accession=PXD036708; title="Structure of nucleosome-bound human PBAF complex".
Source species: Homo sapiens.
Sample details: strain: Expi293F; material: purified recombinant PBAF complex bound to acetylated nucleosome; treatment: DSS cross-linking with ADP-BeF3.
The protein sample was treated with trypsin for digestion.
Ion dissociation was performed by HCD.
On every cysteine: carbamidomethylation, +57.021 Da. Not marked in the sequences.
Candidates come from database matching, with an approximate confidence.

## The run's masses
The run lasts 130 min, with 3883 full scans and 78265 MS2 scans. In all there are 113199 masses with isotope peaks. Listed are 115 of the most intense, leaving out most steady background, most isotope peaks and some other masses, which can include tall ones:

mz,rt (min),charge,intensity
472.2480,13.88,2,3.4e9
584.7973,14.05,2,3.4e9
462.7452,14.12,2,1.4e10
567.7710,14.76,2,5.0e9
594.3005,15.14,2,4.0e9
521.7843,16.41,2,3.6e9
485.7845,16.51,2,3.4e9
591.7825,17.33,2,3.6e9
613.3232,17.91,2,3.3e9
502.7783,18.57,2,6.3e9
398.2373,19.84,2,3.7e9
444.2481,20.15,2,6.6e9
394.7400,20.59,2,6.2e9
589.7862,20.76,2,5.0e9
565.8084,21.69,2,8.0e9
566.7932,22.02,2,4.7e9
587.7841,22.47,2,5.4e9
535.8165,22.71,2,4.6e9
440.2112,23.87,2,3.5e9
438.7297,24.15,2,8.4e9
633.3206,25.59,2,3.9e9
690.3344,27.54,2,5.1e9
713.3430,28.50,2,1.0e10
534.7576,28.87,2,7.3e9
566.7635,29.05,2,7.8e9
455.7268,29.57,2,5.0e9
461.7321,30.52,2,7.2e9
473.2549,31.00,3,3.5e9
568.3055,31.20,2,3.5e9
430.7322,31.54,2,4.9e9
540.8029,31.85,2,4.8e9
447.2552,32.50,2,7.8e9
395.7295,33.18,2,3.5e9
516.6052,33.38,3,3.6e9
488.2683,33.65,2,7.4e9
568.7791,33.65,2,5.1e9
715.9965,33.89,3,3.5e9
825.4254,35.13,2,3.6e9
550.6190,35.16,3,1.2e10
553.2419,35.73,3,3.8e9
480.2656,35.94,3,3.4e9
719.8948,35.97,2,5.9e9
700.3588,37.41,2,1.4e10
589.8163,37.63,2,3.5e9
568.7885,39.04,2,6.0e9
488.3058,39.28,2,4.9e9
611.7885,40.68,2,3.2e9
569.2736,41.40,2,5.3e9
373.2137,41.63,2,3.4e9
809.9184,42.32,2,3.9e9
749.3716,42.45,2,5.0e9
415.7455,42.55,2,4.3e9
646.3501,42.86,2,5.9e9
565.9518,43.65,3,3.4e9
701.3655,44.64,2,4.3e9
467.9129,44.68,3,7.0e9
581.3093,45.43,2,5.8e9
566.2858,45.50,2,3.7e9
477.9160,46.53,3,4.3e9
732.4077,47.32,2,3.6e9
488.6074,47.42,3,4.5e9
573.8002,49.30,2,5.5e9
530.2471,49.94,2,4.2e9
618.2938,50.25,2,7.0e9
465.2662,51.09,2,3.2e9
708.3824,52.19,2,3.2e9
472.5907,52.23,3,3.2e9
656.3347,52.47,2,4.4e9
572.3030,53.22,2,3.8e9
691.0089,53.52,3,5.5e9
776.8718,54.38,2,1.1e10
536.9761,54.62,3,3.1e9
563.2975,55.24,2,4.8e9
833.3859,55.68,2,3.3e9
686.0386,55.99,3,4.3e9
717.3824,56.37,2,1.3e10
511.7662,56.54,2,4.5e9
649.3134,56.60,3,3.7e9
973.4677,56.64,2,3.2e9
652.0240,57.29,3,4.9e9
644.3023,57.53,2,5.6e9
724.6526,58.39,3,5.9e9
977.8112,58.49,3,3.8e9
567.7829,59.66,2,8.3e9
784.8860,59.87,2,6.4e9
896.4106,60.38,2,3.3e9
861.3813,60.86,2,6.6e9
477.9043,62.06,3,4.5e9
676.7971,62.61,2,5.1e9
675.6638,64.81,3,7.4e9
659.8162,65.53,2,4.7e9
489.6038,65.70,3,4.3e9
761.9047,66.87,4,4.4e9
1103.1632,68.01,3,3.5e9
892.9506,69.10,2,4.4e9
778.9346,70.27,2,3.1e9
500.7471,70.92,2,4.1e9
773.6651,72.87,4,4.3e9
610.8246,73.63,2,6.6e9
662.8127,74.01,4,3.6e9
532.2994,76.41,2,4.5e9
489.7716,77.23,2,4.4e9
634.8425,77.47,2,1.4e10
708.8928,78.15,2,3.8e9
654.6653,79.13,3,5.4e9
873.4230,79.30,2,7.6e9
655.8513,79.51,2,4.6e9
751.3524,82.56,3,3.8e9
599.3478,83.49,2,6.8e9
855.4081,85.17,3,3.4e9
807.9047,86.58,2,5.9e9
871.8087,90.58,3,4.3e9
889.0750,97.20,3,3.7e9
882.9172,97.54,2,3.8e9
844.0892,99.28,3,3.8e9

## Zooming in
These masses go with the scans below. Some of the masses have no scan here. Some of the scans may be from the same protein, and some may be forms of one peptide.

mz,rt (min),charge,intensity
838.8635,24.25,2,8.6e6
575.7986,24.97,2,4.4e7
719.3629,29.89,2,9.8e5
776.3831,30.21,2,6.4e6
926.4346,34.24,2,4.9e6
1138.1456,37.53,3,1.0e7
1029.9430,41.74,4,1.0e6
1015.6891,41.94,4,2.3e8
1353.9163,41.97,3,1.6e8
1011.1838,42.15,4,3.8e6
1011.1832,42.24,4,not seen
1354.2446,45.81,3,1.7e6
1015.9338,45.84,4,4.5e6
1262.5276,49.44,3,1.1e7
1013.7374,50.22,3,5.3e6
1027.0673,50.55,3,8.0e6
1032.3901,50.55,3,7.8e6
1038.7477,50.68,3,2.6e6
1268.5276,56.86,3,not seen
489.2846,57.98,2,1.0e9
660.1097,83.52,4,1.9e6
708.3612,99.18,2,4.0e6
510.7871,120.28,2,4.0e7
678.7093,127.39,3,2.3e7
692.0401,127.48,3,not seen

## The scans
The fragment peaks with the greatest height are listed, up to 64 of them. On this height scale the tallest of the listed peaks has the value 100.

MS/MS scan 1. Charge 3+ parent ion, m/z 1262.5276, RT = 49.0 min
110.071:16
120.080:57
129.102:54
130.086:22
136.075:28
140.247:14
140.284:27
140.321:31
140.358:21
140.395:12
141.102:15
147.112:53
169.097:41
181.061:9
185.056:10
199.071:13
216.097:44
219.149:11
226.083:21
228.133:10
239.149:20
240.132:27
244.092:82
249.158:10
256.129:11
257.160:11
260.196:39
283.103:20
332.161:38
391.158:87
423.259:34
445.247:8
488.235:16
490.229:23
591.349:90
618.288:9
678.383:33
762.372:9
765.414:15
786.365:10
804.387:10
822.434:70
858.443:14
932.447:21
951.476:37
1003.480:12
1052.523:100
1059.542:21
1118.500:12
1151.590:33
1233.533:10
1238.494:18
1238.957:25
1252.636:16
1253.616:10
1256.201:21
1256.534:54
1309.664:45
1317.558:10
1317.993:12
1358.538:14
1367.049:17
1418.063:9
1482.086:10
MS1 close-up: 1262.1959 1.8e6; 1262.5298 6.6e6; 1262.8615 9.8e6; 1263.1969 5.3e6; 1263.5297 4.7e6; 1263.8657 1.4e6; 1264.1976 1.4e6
Sequence: NEFVQKGEADDEDDDEDGQDN(-nh3)QGTVTEGSSPAYLK
Estimated confidence: 0.45
Alternatives: NEFVQKGEADDEDDDEDGQ(-nh3)DNQGTVTEGSSPAYLK [0.15]; NEFVQKGEADDEDDDEDGQDNQ(-nh3)GTVTEGSSPAYLK [0.15]; something unlisted [0.25]
Interpreted peaks under the best match: imm(F) = 120.080, y1-H2O = 129.102, y1-NH3 = 130.086, imm(Y) = 136.075, PA-CO internal = 141.102, y1 = 147.112, PA internal = 169.097, a2 = 216.097, b2-H2O = 226.083, VQ internal = 228.133, b2 = 244.092, SPA internal = 256.129, QK internal = 257.160, y2 = 260.196, N(-nh3)QG internal = 283.103, PAY internal = 332.161, b3 = 391.158, y3 = 423.259, b4 = 490.229, y5 = 591.349, b5 = 618.288, y6 = 678.383, y7 = 765.414, y8 = 822.434, b8 = 932.447, y9 = 951.476, b9 = 1003.480, y10 = 1052.523, b10 = 1118.500, y11 = 1151.590, b11 = 1233.533, b22 2+ = 1238.957, y12 = 1252.636, y13 = 1309.664, b24 2+ = 1317.993

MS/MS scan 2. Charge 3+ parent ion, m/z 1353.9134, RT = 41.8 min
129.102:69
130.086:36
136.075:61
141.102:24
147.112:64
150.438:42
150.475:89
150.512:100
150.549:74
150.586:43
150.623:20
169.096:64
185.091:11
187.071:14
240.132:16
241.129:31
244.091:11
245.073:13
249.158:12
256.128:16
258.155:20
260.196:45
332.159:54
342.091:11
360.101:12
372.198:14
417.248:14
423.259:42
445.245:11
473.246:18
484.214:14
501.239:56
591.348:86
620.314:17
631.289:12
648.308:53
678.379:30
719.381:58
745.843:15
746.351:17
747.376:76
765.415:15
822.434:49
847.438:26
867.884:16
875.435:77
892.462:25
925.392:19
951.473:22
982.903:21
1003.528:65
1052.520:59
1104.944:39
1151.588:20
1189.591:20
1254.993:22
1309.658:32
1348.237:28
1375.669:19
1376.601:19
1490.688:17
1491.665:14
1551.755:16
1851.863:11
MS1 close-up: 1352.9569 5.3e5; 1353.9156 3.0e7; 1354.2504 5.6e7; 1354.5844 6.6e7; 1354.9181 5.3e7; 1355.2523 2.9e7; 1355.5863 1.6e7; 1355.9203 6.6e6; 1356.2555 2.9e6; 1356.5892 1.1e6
Sequence: TRNEFVQKGEADDEDDDEDGQDNQGTVTEGSSPAYLK
Estimated confidence: 0.99
Interpreted peaks: y1-H2O = 129.102, y1-NH3 = 130.086, imm(Y) = 136.075, PA-CO internal = 141.102, y1 = 147.112, PA internal = 169.096, SP internal = 185.091, GE internal = 187.071, b2-NH3 = 241.129, NE internal = 244.091, SPA internal = 256.128, b2 = 258.155, y2 = 260.196, PAY internal = 332.159, DDE-H2O internal = 342.091, DDE internal = 360.101, b3 = 372.198, y3 = 423.259, PAYL internal = 445.245, a4 = 473.246, b4-NH3 = 484.214, b4 = 501.239, y5 = 591.348, a5 = 620.314, b5 = 648.308, y6 = 678.379, a6 = 719.381, b13 2+ = 745.843, b13 2+ isotope = 746.351, b6 = 747.376, y7 = 765.415, y8 = 822.434, a7 = 847.438, b15 2+ = 867.884, b7 = 875.435, b16 2+ = 925.392, y9 = 951.473, b17 2+ = 982.903, b8 = 1003.528, y10 = 1052.520, b19 2+ = 1104.944, y11 = 1151.588, b10 = 1189.591, b22 2+ = 1254.993, y13 = 1309.658, precursor-NH3 3+ = 1348.237, b13 = 1490.688, y15 = 1551.755, y18 = 1851.863

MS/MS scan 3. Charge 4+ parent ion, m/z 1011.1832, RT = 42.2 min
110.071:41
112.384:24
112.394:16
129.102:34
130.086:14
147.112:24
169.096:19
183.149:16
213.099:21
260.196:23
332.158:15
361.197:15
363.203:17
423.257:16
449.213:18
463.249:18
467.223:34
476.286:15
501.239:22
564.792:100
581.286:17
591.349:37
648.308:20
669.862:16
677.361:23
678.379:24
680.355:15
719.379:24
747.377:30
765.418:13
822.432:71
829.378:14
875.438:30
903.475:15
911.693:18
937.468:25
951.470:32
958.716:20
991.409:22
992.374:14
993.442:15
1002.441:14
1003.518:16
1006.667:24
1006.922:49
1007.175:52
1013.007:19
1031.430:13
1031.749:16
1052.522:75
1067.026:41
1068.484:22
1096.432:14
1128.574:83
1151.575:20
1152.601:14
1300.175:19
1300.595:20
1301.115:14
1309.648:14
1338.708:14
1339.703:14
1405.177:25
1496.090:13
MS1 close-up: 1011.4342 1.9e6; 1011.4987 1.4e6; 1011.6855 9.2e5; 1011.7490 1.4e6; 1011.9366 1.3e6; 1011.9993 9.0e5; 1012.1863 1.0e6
Sequence: unknown

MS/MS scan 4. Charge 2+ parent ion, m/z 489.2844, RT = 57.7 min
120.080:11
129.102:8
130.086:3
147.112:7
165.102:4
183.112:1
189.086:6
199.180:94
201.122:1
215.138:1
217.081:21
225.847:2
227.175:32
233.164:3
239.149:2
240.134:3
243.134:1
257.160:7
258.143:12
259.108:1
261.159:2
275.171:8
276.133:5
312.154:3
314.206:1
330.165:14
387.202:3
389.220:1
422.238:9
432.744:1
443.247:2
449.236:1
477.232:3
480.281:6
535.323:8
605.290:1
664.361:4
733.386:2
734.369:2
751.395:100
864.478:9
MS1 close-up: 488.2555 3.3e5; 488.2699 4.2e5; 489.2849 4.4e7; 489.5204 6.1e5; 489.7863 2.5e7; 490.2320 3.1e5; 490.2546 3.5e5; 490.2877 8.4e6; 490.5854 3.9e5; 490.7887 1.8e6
Sequence: LISELFQK
Estimated confidence: 0.99
Interpreted peaks: imm(F) = 120.080, y1-H2O = 129.102, y1-NH3 = 130.086, y1 = 147.112, IS-H2O internal = 183.112, SE-CO internal = 189.086, a2 = 199.180, IS internal = 201.122, EL-CO internal = 215.138, SE internal = 217.081, b2 = 227.175, LF-CO internal = 233.164, EL internal = 243.134, y2-H2O = 257.160, y2-NH3 = 258.143, LF internal = 261.159, y2 = 275.171, FQ internal = 276.133, ISE-H2O internal = 312.154, b3 = 314.206, ISE internal = 330.165, LFQ internal = 389.220, y3 = 422.238, y7 2+ = 432.744, b4 = 443.247, SELF internal = 477.232, precursor-H2O 2+ = 480.281, y4 = 535.323, y5 = 664.361, y6-H2O = 733.386, y6-NH3 = 734.369, y6 = 751.395, y7 = 864.478

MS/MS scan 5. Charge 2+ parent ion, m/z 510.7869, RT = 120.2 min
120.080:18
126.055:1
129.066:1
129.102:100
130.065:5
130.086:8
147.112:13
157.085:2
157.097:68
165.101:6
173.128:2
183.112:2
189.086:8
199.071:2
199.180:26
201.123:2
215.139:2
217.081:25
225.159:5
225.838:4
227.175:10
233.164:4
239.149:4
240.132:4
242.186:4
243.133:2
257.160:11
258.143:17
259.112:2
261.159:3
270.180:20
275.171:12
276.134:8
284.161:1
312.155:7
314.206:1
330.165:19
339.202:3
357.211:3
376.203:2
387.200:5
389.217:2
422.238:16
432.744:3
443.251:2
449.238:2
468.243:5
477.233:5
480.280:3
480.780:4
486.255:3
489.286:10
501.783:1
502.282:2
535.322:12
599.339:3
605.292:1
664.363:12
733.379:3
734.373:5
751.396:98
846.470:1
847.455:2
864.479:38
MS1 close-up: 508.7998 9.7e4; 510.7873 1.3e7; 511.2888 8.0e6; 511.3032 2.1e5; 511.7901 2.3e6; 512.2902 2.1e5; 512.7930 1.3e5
Compared with scan 4, the neutral mass is about 43.00 Da heavier. Recurring here: scan 4's y1, y2, y3, y4, y5, y6, y7 and y7 2+. Moved by the same mass: scan 4's b2 to 270.180, b3 to 357.211, b4 to 486.255.
Sequence: (carb)-LISELFQK
Estimated confidence: 0.85
Alternatives: something unlisted [0.15]
Interpreted peaks: imm(F) = 120.080, a1 = 129.102, y1-NH3 = 130.086, y1 = 147.112, b1 = 157.097, IS-CO internal = 173.128, IS-H2O internal = 183.112, SE-CO internal = 189.086, SE-H2O internal = 199.071, IS internal = 201.123, EL-CO internal = 215.139, SE internal = 217.081, LF-CO internal = 233.164, a2 = 242.186, EL internal = 243.133, y2-H2O = 257.160, y2-NH3 = 258.143, LF internal = 261.159, b2 = 270.180, y2 = 275.171, FQ internal = 276.134, ISE-H2O internal = 312.155, ISE internal = 330.165, b3-H2O = 339.202, b3 = 357.211, y6 2+ = 376.203, LFQ internal = 389.217, y3 = 422.238, y7 2+ = 432.744, ISEL internal = 443.251, b4-H2O = 468.243, SELF internal = 477.233, b4 = 486.255, precursor-H2O 2+ = 501.783, y4 = 535.322, b5 = 599.339, y5 = 664.363, y6-H2O = 733.379, y6-NH3 = 734.373, y6 = 751.396, y7-H2O = 846.470, y7-NH3 = 847.455, y7 = 864.479

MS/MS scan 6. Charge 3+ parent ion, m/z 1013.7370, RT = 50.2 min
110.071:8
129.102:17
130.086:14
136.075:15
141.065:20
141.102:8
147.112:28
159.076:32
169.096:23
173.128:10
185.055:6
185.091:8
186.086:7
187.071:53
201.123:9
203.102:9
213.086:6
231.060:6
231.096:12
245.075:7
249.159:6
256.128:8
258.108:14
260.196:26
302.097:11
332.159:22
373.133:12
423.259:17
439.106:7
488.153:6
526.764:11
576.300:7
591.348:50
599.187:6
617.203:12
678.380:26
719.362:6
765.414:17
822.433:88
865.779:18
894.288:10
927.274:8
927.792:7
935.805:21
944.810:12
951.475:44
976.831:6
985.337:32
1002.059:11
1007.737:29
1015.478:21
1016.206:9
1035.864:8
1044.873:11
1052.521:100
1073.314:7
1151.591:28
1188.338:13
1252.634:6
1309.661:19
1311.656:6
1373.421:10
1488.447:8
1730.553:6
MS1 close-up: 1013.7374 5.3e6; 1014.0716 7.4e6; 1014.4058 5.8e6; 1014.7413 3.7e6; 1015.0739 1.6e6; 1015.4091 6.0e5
Sequence: GEADDEDD(-h2o)DEDGQDNQGTVTEGSSPAYLK
Estimated confidence: 0.20
Alternatives: GEADDED(-h2o)DDEDGQDNQGTVTEGSSPAYLK [0.20]; GEADDEDDD(-h2o)EDGQDNQGTVTEGSSPAYLK [0.20]; GEADDEDDDED(-h2o)GQDNQGTVTEGSSPAYLK [0.10]; something unlisted [0.30]
Interpreted peaks under the best match: y1-H2O = 129.102, y1-NH3 = 130.086, imm(Y) = 136.075, PA-CO internal = 141.102, y1 = 147.112, a2 = 159.076, PA internal = 169.096, TV-CO internal = 173.128, SP internal = 185.091, GQ internal = 186.086, b2 = 187.071, TV internal = 201.123, TE-CO internal = 203.102, TE-H2O internal = 213.086, DD internal = 231.060, TE internal = 231.096, DE internal = 245.075, SPA internal = 256.128, b3 = 258.108, y2 = 260.196, ADD internal = 302.097, PAY internal = 332.159, b4 = 373.133, y3 = 423.259, y10 2+ = 526.764, y11 2+ = 576.300, y5 = 591.348, b6-H2O = 599.187, b6 = 617.203, y6 = 678.380, y14 2+ = 719.362, y7 = 765.414, y8 = 822.433, y9 = 951.475, precursor-H2O 3+ = 1007.737, y10 = 1052.521, b10 = 1073.314, y11 = 1151.591, b11 = 1188.338, y12 = 1252.634, y13 = 1309.661, b13 = 1373.421, b14 = 1488.447, b16 = 1730.553

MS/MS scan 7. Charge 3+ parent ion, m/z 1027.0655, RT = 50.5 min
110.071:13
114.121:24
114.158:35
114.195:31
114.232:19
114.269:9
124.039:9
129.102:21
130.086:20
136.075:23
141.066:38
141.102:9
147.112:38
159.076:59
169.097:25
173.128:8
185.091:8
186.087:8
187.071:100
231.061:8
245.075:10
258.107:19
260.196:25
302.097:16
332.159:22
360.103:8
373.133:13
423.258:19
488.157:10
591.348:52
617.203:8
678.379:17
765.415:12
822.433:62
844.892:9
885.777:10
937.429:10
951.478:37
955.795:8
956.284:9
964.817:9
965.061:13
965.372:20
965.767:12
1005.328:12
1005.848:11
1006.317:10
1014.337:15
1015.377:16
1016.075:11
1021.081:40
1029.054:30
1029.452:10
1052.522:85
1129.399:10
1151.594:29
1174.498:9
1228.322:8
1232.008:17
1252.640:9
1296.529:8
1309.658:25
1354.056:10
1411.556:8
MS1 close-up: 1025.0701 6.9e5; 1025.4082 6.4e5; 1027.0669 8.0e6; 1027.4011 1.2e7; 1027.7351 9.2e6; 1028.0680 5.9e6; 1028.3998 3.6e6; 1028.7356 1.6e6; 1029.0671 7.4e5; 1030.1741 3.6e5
Compared with scan 2, the neutral mass is about 980.54 Da lighter. Shared peaks include that scan's y5, y6, y7, y8, y9, y10, y11 and y13.
Sequence: GEADDEDDDEDGQDNQGTVTEGSSPAYLK plus a sodium ion in place of a proton (+21.982 Da), site not determined
Estimated confidence: 0.90
Interpreted peaks: y1-H2O = 129.102, y1-NH3 = 130.086, imm(Y) = 136.075, PA-CO internal = 141.102, y1 = 147.112, a2 = 159.076, PA internal = 169.097, SP internal = 185.091, GQ internal = 186.087, b2 = 187.071, DD internal = 231.061, DE internal = 245.075, b3 = 258.107, y2 = 260.196, ADD internal = 302.097, PAY internal = 332.159, DDE internal = 360.103, b4 = 373.133, y3 = 423.258, b5 = 488.157, y5 = 591.348, b6 = 617.203, y6 = 678.379, y7 = 765.415, y8 = 822.433, y16 2+ = 844.892, y18 2+ = 937.429, y9 = 951.478, y10 = 1052.522, y11 = 1151.594, y22 2+ = 1174.498, y23 2+ = 1232.008, y12 = 1252.640, y24 2+ = 1296.529, y13 = 1309.658, y26 2+ = 1411.556

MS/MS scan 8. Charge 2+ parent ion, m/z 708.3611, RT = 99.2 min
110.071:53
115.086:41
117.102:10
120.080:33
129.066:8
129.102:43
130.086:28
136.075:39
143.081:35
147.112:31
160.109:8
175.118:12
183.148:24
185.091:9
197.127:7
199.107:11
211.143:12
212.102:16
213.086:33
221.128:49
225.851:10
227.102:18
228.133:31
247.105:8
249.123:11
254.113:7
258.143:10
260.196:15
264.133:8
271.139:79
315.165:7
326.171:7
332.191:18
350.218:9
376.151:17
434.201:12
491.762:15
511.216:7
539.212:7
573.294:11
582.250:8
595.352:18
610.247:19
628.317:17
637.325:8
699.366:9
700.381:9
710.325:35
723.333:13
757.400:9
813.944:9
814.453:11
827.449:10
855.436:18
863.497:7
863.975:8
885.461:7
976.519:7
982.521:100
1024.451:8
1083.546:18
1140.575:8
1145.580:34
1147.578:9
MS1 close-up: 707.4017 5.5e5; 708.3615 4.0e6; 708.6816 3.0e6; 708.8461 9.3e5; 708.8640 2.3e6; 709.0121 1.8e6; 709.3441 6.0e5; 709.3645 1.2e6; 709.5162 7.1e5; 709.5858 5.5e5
Sequence: (carb)-VQYPDYYAIIK
Estimated confidence: 0.80
Alternatives: something unlisted [0.20]
Interpreted peaks: a1 = 115.086, y1-H2O = 129.102, y1-NH3 = 130.086, imm(Y) = 136.075, b1 = 143.081, y1 = 147.112, PD-CO internal = 185.091, PD internal = 213.086, b2-NH3 = 254.113, y2 = 260.196, b2 = 271.139, YPD internal = 376.151, b3 = 434.201, y8 2+ = 491.762, YPDY internal = 539.212, y9 2+ = 573.294, PDYYA internal = 610.247, y10-H2O 2+ = 628.317, y10 2+ = 637.325, PDYYAI internal = 723.333, y7 = 885.461, y8 = 982.521, y9 = 1145.580

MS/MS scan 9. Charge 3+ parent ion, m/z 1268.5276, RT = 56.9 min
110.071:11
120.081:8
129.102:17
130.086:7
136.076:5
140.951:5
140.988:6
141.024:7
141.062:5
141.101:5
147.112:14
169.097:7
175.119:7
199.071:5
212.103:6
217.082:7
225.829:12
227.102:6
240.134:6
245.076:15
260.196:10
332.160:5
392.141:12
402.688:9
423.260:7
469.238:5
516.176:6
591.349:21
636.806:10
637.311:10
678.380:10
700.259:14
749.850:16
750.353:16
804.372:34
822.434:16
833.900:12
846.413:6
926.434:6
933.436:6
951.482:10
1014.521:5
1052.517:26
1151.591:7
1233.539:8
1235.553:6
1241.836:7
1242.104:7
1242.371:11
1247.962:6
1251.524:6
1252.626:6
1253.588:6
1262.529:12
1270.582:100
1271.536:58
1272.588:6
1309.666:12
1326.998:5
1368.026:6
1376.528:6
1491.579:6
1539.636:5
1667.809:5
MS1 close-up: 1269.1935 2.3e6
Compared with scan 2, the neutral mass is about 256.16 Da lighter. The peaks in common include that scan's y3, y5, y6, y8, y9, y10, y11 and y13. Moved by the same mass: that scan's b4 to 245.076 (b2 here), b5 to 392.141 (b3 here), b10 to 933.436 (b8 here).
Sequence: N(deam)EFVQKGEADDEDDDEDGQDNQGTVTEGSSPAYLK
Estimated confidence: 0.90
Interpreted peaks: imm(F) = 120.081, y1-H2O = 129.102, y1-NH3 = 130.086, imm(Y) = 136.076, y1 = 147.112, a2 = 217.082, b2 = 245.076, y2 = 260.196, PAY internal = 332.160, b3 = 392.141, y3 = 423.260, y5 = 591.349, y6 = 678.380, y8 = 822.434, y16 2+ = 833.900, y18 2+ = 926.434, b8 = 933.436, y9 = 951.482, y10 = 1052.517, y11 = 1151.591, b22 2+ = 1247.962, y12 = 1252.626, precursor-H2O 3+ = 1262.529, y13 = 1309.666, b24 2+ = 1326.998, b25-NH3 2+ = 1368.026, b25 2+ = 1376.528, b27 2+ = 1491.579

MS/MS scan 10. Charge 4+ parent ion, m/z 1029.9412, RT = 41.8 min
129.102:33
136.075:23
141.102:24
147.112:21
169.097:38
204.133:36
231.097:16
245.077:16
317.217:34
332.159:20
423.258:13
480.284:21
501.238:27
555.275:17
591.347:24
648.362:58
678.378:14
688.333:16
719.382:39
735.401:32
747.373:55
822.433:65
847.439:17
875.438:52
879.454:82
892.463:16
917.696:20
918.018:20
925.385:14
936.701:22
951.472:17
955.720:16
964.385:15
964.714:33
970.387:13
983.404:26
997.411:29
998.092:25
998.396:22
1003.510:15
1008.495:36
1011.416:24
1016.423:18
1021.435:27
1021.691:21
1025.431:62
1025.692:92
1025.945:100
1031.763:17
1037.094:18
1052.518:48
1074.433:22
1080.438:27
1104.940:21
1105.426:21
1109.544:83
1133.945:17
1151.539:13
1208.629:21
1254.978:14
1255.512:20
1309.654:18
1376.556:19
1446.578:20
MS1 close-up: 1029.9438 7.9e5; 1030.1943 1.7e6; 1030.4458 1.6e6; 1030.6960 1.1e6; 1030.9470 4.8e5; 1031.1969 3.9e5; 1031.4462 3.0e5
Sequence: no confident match

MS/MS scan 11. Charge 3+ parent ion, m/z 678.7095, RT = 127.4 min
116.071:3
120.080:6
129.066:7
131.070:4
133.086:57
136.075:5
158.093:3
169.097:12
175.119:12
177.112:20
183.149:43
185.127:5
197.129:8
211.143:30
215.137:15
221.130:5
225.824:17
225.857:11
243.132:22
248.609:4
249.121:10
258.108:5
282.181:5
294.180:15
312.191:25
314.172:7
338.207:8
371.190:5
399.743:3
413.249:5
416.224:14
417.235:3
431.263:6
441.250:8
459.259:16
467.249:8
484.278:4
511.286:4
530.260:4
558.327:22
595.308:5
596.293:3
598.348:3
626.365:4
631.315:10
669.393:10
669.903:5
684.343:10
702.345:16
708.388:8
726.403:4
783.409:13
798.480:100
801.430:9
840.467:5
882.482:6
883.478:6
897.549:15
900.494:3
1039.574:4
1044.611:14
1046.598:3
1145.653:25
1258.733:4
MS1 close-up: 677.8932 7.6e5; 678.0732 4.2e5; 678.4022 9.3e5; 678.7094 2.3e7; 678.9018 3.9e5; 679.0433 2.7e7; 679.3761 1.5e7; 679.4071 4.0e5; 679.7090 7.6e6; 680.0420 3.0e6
Sequence: none found

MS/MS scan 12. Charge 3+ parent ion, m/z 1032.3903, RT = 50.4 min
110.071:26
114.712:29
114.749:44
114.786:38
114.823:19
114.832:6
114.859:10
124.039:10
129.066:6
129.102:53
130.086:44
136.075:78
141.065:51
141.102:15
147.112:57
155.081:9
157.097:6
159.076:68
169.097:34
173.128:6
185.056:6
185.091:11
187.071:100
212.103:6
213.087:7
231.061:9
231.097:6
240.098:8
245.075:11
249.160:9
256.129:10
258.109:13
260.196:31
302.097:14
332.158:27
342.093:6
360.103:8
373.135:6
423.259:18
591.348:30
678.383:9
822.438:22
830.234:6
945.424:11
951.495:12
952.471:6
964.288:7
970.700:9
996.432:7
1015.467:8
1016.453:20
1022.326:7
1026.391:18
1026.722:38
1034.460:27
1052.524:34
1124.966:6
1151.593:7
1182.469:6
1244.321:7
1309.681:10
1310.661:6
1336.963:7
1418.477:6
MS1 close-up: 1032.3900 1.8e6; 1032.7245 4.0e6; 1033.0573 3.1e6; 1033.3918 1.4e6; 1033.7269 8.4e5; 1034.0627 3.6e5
Relative to scan 7, this peptide measures about 15.97 Da heavier. Shared peaks include that scan's y2, y3, y5, y6, y8, y10, y11 and y13. Shifted by that mass, divided by the ion's charge: that scan's y22 2+ to 1182.469.
Sequence: GEADDEDDDEDGQDNQGTVTEGSSPAYLK + a calcium ion in place of two protons (+37.947 Da) (site open)
Estimated confidence: 0.90
Interpreted peaks: y1-H2O = 129.102, y1-NH3 = 130.086, imm(Y) = 136.075, PA-CO internal = 141.102, y1 = 147.112, SP-CO internal = 157.097, a2 = 159.076, PA internal = 169.097, SP internal = 185.091, b2 = 187.071, TE-H2O internal = 213.087, DD internal = 231.061, TE internal = 231.097, b3-H2O = 240.098, DE internal = 245.075, SPA internal = 256.129, b3 = 258.109, y2 = 260.196, ADD internal = 302.097, PAY internal = 332.158, DDE-H2O internal = 342.093, DDE internal = 360.103, b4 = 373.135, y3 = 423.259, y5 = 591.348, y6 = 678.383, y8 = 822.438, precursor-H2O 3+ = 1026.391, precursor-NH3 3+ = 1026.722, y10 = 1052.524, y21 2+ = 1124.966, y11 = 1151.593, y22 2+ = 1182.469, b11 = 1244.321, y13 = 1309.681

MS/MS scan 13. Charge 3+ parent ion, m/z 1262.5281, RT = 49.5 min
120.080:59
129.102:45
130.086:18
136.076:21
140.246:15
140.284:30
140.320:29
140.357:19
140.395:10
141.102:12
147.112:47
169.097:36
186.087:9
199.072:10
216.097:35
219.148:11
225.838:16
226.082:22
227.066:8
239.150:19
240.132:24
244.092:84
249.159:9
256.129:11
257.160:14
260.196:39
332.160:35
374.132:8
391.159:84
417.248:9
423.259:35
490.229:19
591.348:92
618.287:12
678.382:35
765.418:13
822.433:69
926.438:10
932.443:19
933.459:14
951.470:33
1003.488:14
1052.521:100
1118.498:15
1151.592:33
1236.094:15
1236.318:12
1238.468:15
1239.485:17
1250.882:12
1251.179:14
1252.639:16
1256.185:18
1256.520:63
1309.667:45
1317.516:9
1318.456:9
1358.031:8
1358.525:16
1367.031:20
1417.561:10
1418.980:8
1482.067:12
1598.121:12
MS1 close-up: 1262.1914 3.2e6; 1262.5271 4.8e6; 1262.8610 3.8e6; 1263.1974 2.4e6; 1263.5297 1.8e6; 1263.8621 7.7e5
Sequence: NEFVQKGEADDEDDDEDGQDN(-nh3)QGTVTEGSSPAYLK
Estimated confidence: 0.20
Alternatives: NEFVQKGEADDEDDDEDGQ(-nh3)DNQGTVTEGSSPAYLK [0.05]; NEFVQKGEADDEDDDEDGQDNQ(-nh3)GTVTEGSSPAYLK [0.05]; something unlisted [0.70]
Interpreted peaks under the best match: imm(F) = 120.080, y1-H2O = 129.102, y1-NH3 = 130.086, imm(Y) = 136.076, PA-CO internal = 141.102, y1 = 147.112, PA internal = 169.097, GQ internal = 186.087, a2 = 216.097, b2-H2O = 226.082, b2-NH3 = 227.066, b2 = 244.092, SPA internal = 256.129, QK internal = 257.160, y2 = 260.196, PAY internal = 332.160, b3-NH3 = 374.132, b3 = 391.159, y3 = 423.259, b4 = 490.229, y5 = 591.348, b5 = 618.287, y6 = 678.382, y7 = 765.418, y8 = 822.433, b8 = 932.443, y9-H2O = 933.459, y9 = 951.470, b9 = 1003.488, y10 = 1052.521, y11 = 1151.592, y12 = 1252.639, precursor-H2O 3+ = 1256.520, y13 = 1309.667, b25-H2O 2+ = 1358.525, b30 2+ = 1598.121

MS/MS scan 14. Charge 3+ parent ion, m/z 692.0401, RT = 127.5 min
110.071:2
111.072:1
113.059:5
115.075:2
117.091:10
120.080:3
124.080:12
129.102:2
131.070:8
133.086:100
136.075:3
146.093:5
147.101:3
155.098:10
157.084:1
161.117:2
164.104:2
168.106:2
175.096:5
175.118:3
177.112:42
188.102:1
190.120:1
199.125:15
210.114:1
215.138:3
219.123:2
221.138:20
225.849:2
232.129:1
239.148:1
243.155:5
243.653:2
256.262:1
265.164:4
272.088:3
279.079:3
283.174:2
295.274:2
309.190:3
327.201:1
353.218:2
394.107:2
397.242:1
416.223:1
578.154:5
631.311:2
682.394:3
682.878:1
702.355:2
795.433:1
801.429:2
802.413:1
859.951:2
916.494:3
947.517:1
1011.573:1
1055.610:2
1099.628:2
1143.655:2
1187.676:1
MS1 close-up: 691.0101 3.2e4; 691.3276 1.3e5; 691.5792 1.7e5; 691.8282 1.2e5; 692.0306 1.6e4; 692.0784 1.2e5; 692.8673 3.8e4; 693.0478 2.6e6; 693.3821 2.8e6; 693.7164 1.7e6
Sequence: EILEQLLEAIVVATNPSGR, carrying a sodium ion in place of a proton (+21.982 Da) at an undetermined site
Estimated confidence: 0.40
Alternatives: something unlisted [0.60]
Interpreted peaks: y1 = 175.118, a2 = 215.138, y4 = 416.223, y6 = 631.311, y7 = 702.355, y15 2+ = 795.433, y16 2+ = 859.951, y17 2+ = 916.494

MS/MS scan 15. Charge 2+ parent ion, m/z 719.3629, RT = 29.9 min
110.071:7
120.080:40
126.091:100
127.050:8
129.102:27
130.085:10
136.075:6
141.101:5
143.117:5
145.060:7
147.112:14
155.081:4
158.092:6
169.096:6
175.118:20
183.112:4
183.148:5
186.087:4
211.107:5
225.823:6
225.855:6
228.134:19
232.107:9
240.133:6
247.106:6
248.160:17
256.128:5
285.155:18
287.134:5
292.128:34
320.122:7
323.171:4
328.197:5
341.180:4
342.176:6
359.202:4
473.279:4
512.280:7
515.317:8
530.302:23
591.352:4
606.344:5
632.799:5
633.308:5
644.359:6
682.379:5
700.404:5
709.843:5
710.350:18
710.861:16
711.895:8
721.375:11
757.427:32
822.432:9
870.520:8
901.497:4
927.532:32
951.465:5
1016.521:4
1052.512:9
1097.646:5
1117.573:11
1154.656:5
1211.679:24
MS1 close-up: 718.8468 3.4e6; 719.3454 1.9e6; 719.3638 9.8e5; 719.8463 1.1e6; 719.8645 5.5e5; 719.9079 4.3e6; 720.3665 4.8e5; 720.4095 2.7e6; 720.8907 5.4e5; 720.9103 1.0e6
Against scan 2, this peptide measures about 2622.01 Da lighter. The peaks in common include scan 2's y1, y5, y8, y9 and y10.
Sequence: QGTVTEGSSPAYLK
Estimated confidence: 0.85
Alternatives: something unlisted [0.15]
Interpreted peaks: y1-H2O = 129.102, y1-NH3 = 130.085, imm(Y) = 136.075, y1 = 147.112, a2 = 158.092, b2 = 186.087, b3 = 287.134, y5 = 591.352, precursor-H2O 2+ = 710.350, precursor-NH3 2+ = 710.861, y8 = 822.432, y9 = 951.465, y10 = 1052.512

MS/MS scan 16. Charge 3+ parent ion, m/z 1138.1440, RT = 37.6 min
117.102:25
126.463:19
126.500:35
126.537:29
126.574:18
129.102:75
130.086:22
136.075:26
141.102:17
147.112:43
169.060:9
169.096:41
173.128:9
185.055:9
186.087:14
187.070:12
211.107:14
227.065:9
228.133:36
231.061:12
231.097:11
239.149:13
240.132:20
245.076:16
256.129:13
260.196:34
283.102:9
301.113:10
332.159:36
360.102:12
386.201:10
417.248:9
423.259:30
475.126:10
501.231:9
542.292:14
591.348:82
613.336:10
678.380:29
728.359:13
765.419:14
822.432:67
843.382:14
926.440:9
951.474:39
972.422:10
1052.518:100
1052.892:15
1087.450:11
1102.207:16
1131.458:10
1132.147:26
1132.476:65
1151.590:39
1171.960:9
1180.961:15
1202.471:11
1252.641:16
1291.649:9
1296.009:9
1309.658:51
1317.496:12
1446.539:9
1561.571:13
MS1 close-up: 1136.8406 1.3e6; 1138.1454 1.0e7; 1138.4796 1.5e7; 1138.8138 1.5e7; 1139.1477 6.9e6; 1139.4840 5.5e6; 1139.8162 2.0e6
Relative to scan 2, the neutral mass is about 647.31 Da lighter. The peaks in common include scan 2's y3, y5, y6, y8, y9, y10, y11 and y13. Moved by the same mass: scan 2's b7 to 228.133 (b2 here), b10 to 542.292 (b5 here), b13 to 843.382 (b8 here).
Sequence: VQKGEADDEDDDEDGQDNQGTVTEGSSPAYLK
Estimated confidence: 0.99
Interpreted peaks: y1-H2O = 129.102, y1-NH3 = 130.086, imm(Y) = 136.075, PA-CO internal = 141.102, y1 = 147.112, GE-H2O internal = 169.060, PA internal = 169.096, GQ internal = 186.087, GE internal = 187.070, b2-NH3 = 211.107, DE-H2O internal = 227.065, b2 = 228.133, DD internal = 231.061, TE internal = 231.097, DE internal = 245.076, SPA internal = 256.129, y2 = 260.196, DGQ internal = 301.113, PAY internal = 332.159, DDE internal = 360.102, KGEA internal = 386.201, y3 = 423.259, DDED internal = 475.126, b5 = 542.292, y5 = 591.348, y6 = 678.380, b7 = 728.359, y8 = 822.432, b8 = 843.382, y18 2+ = 926.440, y9 = 951.474, b9 = 972.422, y10 = 1052.518, b10 = 1087.450, precursor-H2O 3+ = 1132.147, precursor-NH3 3+ = 1132.476, y11 = 1151.590, b22-H2O 2+ = 1171.960, b22 2+ = 1180.961, b11 = 1202.471, y12 = 1252.641, y13-H2O = 1291.649, b24 2+ = 1296.009, y13 = 1309.658, b12 = 1317.496, b13 = 1446.539, b14 = 1561.571

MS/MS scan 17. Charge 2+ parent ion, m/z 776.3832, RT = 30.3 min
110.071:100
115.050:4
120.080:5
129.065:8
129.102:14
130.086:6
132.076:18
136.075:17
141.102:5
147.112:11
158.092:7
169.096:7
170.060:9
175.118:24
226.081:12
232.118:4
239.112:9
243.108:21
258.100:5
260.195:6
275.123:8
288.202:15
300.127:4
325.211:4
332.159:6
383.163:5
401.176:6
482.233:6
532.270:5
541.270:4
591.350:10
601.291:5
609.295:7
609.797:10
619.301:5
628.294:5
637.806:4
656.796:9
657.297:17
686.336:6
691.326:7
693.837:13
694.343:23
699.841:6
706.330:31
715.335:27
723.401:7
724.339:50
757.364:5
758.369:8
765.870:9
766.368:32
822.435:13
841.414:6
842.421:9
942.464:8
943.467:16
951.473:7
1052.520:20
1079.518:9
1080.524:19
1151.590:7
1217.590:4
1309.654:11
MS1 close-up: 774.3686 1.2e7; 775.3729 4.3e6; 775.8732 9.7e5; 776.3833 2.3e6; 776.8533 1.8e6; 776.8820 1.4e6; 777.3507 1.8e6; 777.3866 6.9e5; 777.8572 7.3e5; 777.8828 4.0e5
Against scan 15, this peptide measures about 114.04 Da heavier. Recurring here: scan 15's y1, y5, y8, y9 and y10. Shifted by that mass: scan 15's b2 to 300.127 (b3 here), b3 to 401.176 (b4 here).
Sequence: NQGTVTEGSSPAYLK
Estimated confidence: 0.99
Interpreted peaks: y1-H2O = 129.102, y1-NH3 = 130.086, imm(Y) = 136.075, y1 = 147.112, b2-NH3 = 226.081, b2 = 243.108, y2 = 260.195, b3 = 300.127, PAY internal = 332.159, b4-H2O = 383.163, b4 = 401.176, b5-H2O = 482.233, y5 = 591.350, b6 = 601.291, y8 = 822.435, y9 = 951.473, y10 = 1052.520, y11 = 1151.590, y13 = 1309.654

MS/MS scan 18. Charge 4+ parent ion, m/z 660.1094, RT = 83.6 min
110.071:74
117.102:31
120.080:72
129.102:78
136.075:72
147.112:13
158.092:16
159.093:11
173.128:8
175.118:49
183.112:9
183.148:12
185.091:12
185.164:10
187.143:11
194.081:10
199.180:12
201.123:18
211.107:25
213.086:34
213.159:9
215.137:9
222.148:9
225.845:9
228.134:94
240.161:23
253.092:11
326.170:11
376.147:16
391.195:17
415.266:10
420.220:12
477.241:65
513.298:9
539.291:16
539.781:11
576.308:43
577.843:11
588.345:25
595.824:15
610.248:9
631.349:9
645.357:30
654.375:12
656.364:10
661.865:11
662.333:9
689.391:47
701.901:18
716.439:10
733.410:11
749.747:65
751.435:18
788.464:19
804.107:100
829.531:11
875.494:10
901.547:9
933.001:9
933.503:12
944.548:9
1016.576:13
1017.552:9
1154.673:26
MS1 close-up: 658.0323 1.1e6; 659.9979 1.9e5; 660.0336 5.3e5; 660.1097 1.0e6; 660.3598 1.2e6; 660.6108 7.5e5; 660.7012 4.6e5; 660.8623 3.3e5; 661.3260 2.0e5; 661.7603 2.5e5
Sequence: VQYPDYYAIIKEPIDLKTIAQR
Estimated confidence: 0.90
Interpreted peaks: imm(Y) = 136.075, y1-NH3 = 158.092, y1 = 175.118, b2-NH3 = 211.107, b2 = 228.134, PID internal = 326.170, YPD internal = 376.147, b3 = 391.195, y7 2+ = 415.266, y10 2+ = 577.843, y5 = 588.345, PDYYA internal = 610.248, y6 = 716.439, y19 3+ = 749.747, y20 3+ = 804.107, y7 = 829.531, y8 = 944.548, y10 = 1154.673

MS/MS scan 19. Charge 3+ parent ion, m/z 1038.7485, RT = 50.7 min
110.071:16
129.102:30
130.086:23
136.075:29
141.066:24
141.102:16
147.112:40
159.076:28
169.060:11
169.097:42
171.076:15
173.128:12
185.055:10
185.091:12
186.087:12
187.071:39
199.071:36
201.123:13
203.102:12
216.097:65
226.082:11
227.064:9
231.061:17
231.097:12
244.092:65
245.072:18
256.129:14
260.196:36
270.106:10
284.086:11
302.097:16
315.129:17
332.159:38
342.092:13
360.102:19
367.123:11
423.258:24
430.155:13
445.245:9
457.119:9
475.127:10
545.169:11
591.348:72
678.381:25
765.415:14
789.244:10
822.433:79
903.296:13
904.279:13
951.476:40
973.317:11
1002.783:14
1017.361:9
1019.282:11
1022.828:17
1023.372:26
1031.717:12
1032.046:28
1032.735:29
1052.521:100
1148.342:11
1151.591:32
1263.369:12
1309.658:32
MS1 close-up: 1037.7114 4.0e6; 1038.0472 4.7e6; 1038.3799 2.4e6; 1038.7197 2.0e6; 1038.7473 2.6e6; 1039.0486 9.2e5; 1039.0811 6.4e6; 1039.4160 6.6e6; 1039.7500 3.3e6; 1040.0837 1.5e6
Sequence: none found

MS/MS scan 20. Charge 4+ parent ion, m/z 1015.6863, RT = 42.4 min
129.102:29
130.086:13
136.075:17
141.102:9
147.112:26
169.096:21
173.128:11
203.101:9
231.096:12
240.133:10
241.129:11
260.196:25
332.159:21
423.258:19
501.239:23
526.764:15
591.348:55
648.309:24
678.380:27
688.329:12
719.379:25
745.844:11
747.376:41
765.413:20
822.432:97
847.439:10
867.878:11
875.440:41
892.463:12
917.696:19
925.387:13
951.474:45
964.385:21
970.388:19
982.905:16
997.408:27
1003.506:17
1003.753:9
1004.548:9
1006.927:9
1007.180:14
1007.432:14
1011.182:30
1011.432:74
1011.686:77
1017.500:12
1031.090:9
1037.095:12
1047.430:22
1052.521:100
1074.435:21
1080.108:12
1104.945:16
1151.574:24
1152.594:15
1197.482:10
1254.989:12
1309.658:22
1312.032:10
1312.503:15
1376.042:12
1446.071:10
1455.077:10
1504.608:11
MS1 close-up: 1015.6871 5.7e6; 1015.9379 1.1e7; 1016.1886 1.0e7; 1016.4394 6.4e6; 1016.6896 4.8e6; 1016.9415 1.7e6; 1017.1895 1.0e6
Same neutral mass as scan 2, in a different charge state. Recurring here: that scan's y3, y5, y6, y7, y8, y9, y10 and y13.
Sequence: TRNEFVQKGEADDEDDDEDGQDNQGTVTEGSSPAYLK
Estimated confidence: 0.99
Interpreted peaks: y1-H2O = 129.102, y1-NH3 = 130.086, imm(Y) = 136.075, PA-CO internal = 141.102, y1 = 147.112, PA internal = 169.096, TE-CO internal = 203.101, TE internal = 231.096, b2-NH3 = 241.129, y2 = 260.196, PAY internal = 332.159, y3 = 423.258, b4 = 501.239, y10 2+ = 526.764, y5 = 591.348, b5 = 648.309, y6 = 678.380, b12 2+ = 688.329, a6 = 719.379, b13 2+ = 745.844, b6 = 747.376, y7 = 765.413, y8 = 822.432, a7 = 847.439, b15 2+ = 867.878, b7 = 875.440, b24 3+ = 917.696, b16 2+ = 925.387, y9 = 951.474, b26 3+ = 970.388, b17 2+ = 982.905, precursor-H2O 4+ = 1011.182, precursor-NH3 4+ = 1011.432, precursor-NH3 4+ isotope = 1011.686, b28 3+ = 1037.095, b18 2+ = 1047.430, y10 = 1052.521, b29 3+ = 1080.108, b19 2+ = 1104.945, b21 2+ = 1197.482, b22 2+ = 1254.989, y13 = 1309.658, b24 2+ = 1376.042, b26-H2O 2+ = 1446.071, b26 2+ = 1455.077, b27 2+ = 1504.608

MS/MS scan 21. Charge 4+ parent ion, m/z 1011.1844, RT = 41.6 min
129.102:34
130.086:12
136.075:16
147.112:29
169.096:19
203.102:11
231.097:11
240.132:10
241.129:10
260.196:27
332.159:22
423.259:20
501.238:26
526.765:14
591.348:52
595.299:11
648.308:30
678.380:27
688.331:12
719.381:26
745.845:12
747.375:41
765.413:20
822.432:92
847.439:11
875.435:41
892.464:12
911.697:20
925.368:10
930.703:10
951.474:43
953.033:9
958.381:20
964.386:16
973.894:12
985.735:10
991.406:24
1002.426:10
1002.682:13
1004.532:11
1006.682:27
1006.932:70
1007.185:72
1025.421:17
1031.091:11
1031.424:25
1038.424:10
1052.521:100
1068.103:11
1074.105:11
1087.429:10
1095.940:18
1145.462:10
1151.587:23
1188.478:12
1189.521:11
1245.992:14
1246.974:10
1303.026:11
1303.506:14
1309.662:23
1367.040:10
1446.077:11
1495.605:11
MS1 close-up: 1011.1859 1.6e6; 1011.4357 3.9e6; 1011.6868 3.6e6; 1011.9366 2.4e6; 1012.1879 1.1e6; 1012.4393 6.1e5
Sequence: TRNEFVQKGEADDEDD(-h2o)DEDGQDNQGTVTEGSSPAYLK
Estimated confidence: 0.25
Alternatives: TRNEFVQKGEADDED(-h2o)DDEDGQDNQGTVTEGSSPAYLK [0.25]; TRNEFVQKGEADDEDDD(-h2o)EDGQDNQGTVTEGSSPAYLK [0.25]; TRNEFVQKGEADDE(-h2o)DDDEDGQDNQGTVTEGSSPAYLK [0.10]; something unlisted [0.15]
Interpreted peaks under the best match: y1-H2O = 129.102, y1-NH3 = 130.086, imm(Y) = 136.075, y1 = 147.112, PA internal = 169.096, TE-CO internal = 203.102, TE internal = 231.097, b2-NH3 = 241.129, y2 = 260.196, PAY internal = 332.159, y3 = 423.259, b4 = 501.238, y10 2+ = 526.765, y5 = 591.348, b10 2+ = 595.299, b5 = 648.308, y6 = 678.380, b12 2+ = 688.331, a6 = 719.381, b13 2+ = 745.845, b6 = 747.375, y7 = 765.413, y8 = 822.432, a7 = 847.439, b7 = 875.435, b24 3+ = 911.697, b25 3+ = 930.703, y9 = 951.474, b26 3+ = 964.386, b17 2+ = 973.894, precursor-H2O 4+ = 1006.682, precursor-NH3 4+ = 1006.932, precursor-NH3 4+ isotope = 1007.185, b28 3+ = 1031.091, b28 3+ isotope = 1031.424, b18 2+ = 1038.424, y10 = 1052.521, b29 3+ = 1074.105, b19-NH3 2+ = 1087.429, b19 2+ = 1095.940, y11 = 1151.587, b21 2+ = 1188.478, b22 2+ = 1245.992, y13 = 1309.662, b24 2+ = 1367.040, b26 2+ = 1446.077, b27 2+ = 1495.605

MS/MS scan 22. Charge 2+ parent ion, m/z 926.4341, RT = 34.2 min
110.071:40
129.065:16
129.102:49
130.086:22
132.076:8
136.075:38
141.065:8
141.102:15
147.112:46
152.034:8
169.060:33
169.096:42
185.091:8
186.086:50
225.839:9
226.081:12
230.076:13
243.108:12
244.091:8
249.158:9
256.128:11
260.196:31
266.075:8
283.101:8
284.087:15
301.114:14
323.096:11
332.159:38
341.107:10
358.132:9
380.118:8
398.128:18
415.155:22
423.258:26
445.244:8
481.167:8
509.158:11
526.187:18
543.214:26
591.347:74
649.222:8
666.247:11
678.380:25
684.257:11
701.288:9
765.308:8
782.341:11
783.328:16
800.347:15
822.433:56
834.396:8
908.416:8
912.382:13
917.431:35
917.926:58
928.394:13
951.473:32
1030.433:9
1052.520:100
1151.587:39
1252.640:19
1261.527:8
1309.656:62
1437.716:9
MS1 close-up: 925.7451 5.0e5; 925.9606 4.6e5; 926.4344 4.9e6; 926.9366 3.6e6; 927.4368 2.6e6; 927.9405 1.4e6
Against scan 17, this peptide measures about 300.10 Da heavier. Shared peaks include that scan's y1, y2, y5, y8, y9, y10, y11 and y13. Shifted by that mass: scan 17's b2 to 543.214 (b5 here), b4 to 701.288 (b7 here).
Sequence: GQDNQGTVTEGSSPAYLK
Estimated confidence: 0.99
Interpreted peaks: y1-H2O = 129.102, y1-NH3 = 130.086, imm(Y) = 136.075, PA-CO internal = 141.102, y1 = 147.112, b2-NH3 = 169.060, PA internal = 169.096, SP internal = 185.091, b2 = 186.086, DN internal = 230.076, NQ internal = 243.108, QD internal = 244.091, SPA internal = 256.128, y2 = 260.196, b3-H2O = 283.101, b3-NH3 = 284.087, b3 = 301.114, PAY internal = 332.159, QDN internal = 358.132, b4-NH3 = 398.128, b4 = 415.155, y3 = 423.258, PAYL internal = 445.244, b5-NH3 = 526.187, b5 = 543.214, y5 = 591.347, y6 = 678.380, b7-NH3 = 684.257, b7 = 701.288, b8-H2O = 782.341, b8-NH3 = 783.328, b8 = 800.347, y8 = 822.433, precursor-H2O 2+ = 917.431, precursor-NH3 2+ = 917.926, y9 = 951.473, b10 = 1030.433, y10 = 1052.520, y11 = 1151.587, y12 = 1252.640, b13 = 1261.527, y13 = 1309.656, y14 = 1437.716

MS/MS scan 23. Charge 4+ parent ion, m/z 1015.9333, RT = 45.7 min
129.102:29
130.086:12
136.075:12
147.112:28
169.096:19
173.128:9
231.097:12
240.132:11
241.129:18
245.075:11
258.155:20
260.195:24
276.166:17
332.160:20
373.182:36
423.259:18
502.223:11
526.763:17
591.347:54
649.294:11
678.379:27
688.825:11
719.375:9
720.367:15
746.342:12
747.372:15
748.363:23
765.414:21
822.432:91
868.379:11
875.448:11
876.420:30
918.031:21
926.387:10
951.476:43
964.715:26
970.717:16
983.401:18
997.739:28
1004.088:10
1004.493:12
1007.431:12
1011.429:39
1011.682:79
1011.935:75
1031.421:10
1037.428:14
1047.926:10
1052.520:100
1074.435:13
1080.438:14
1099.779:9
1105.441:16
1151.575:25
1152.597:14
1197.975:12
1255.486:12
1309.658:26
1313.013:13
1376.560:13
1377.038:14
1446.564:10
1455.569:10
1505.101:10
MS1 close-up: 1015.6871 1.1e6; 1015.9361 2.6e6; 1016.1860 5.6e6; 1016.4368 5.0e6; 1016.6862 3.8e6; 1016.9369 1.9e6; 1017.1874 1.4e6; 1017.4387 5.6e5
Relative to scan 2, this peptide measures about 0.99 Da heavier. Shared peaks include scan 2's y5, y6, y7, y8, y9, y10, y11 and y13. Moved by the same mass: that scan's b3 to 373.182, b4 to 502.223, b5 to 649.294, b6 to 748.363, b7 to 876.420.
Sequence: TRN(deam)EFVQKGEADDEDDDEDGQDNQGTVTEGSSPAYLK
Estimated confidence: 0.98
Interpreted peaks: y1-H2O = 129.102, y1-NH3 = 130.086, imm(Y) = 136.075, y1 = 147.112, PA internal = 169.096, TE internal = 231.097, b2-NH3 = 241.129, N(deam)E internal = 245.075, b2 = 258.155, y2 = 260.195, PAY internal = 332.160, b3 = 373.182, y3 = 423.259, b4 = 502.223, y10 2+ = 526.763, y5 = 591.347, b5 = 649.294, y6 = 678.379, b12 2+ = 688.825, y14 2+ = 719.375, a6 = 720.367, b13 2+ = 746.342, b6 = 748.363, y7 = 765.414, y8 = 822.432, b15 2+ = 868.379, b7 = 876.420, b24 3+ = 918.031, y9 = 951.476, b26 3+ = 970.717, b17 2+ = 983.401, precursor-H2O 4+ = 1011.429, precursor-NH3 4+ = 1011.682, precursor-NH3 4+ isotope = 1011.935, b28 3+ = 1037.428, b18 2+ = 1047.926, y10 = 1052.520, b29 3+ = 1080.438, b19 2+ = 1105.441, y11 = 1151.575, b21 2+ = 1197.975, b22 2+ = 1255.486, y13 = 1309.658, b26-H2O 2+ = 1446.564, b26 2+ = 1455.569, b27 2+ = 1505.101

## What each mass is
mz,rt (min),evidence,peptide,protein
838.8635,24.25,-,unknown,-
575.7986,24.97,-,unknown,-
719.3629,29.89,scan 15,QGTVTEGSSPAYLK,PBRM1
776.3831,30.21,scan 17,NQGTVTEGSSPAYLK,PBRM1
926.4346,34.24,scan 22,GQDNQGTVTEGSSPAYLK,PBRM1
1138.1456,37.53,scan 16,VQKGEADDEDDDEDGQDNQGTVTEGSSPAYLK,PBRM1
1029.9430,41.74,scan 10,unknown,-
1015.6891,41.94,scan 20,TRNEFVQKGEADDEDDDEDGQDNQGTVTEGSSPAYLK,PBRM1
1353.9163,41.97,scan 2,TRNEFVQKGEADDEDDDEDGQDNQGTVTEGSSPAYLK,PBRM1
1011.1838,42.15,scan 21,TRNEFVQKGEADDEDD(-h2o)DEDGQDNQGTVTEGSSPAYLK (site uncertain),PBRM1
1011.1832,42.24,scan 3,unknown,-
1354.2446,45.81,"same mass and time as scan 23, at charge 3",TRN(deam)EFVQKGEADDEDDDEDGQDNQGTVTEGSSPAYLK,PBRM1
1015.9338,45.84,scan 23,TRN(deam)EFVQKGEADDEDDDEDGQDNQGTVTEGSSPAYLK,PBRM1
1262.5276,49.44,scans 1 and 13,NEFVQKGEADDEDDDEDGQDN(-nh3)QGTVTEGSSPAYLK (only a guess),"PBRM1, if the peptide is right"
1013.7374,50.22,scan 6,GEADDEDD(-h2o)DEDGQDNQGTVTEGSSPAYLK (only a guess),"PBRM1, if the peptide is right"
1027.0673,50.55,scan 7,GEADDEDDDEDGQDNQGTVTEGSSPAYLK + a sodium ion in place of a proton (+21.982 Da) (site open),PBRM1
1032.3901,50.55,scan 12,"GEADDEDDDEDGQDNQGTVTEGSSPAYLK, carrying a calcium ion in place of two protons (+37.947 Da) at an undetermined site",PBRM1
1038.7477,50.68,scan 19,unknown,-
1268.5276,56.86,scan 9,N(deam)EFVQKGEADDEDDDEDGQDNQGTVTEGSSPAYLK,PBRM1
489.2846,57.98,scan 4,LISELFQK,PBRM1
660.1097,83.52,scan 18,VQYPDYYAIIKEPIDLKTIAQR,PBRM1
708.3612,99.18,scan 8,(carb)-VQYPDYYAIIK (uncertain),"PBRM1, if the peptide is right"
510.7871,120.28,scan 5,(carb)-LISELFQK,PBRM1
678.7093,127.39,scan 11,unknown,-
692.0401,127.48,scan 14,"EILEQLLEAIVVATNPSGR plus a sodium ion in place of a proton (+21.982 Da), site not determined (only a guess)","PBRM1, if the peptide is right"

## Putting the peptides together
- Scans 2, 4, 5, 7, 9, 12, 15, 16, 17, 18, 20, 21, 22 and 23: 9 peptides of Protein polybromo-1 (PBRM1, Q86U86). These scans cover residues 147-183, 203-210 and 215-236 of its 1689 residues. Scans 1, 6, 8, 13 and 14 may belong here too.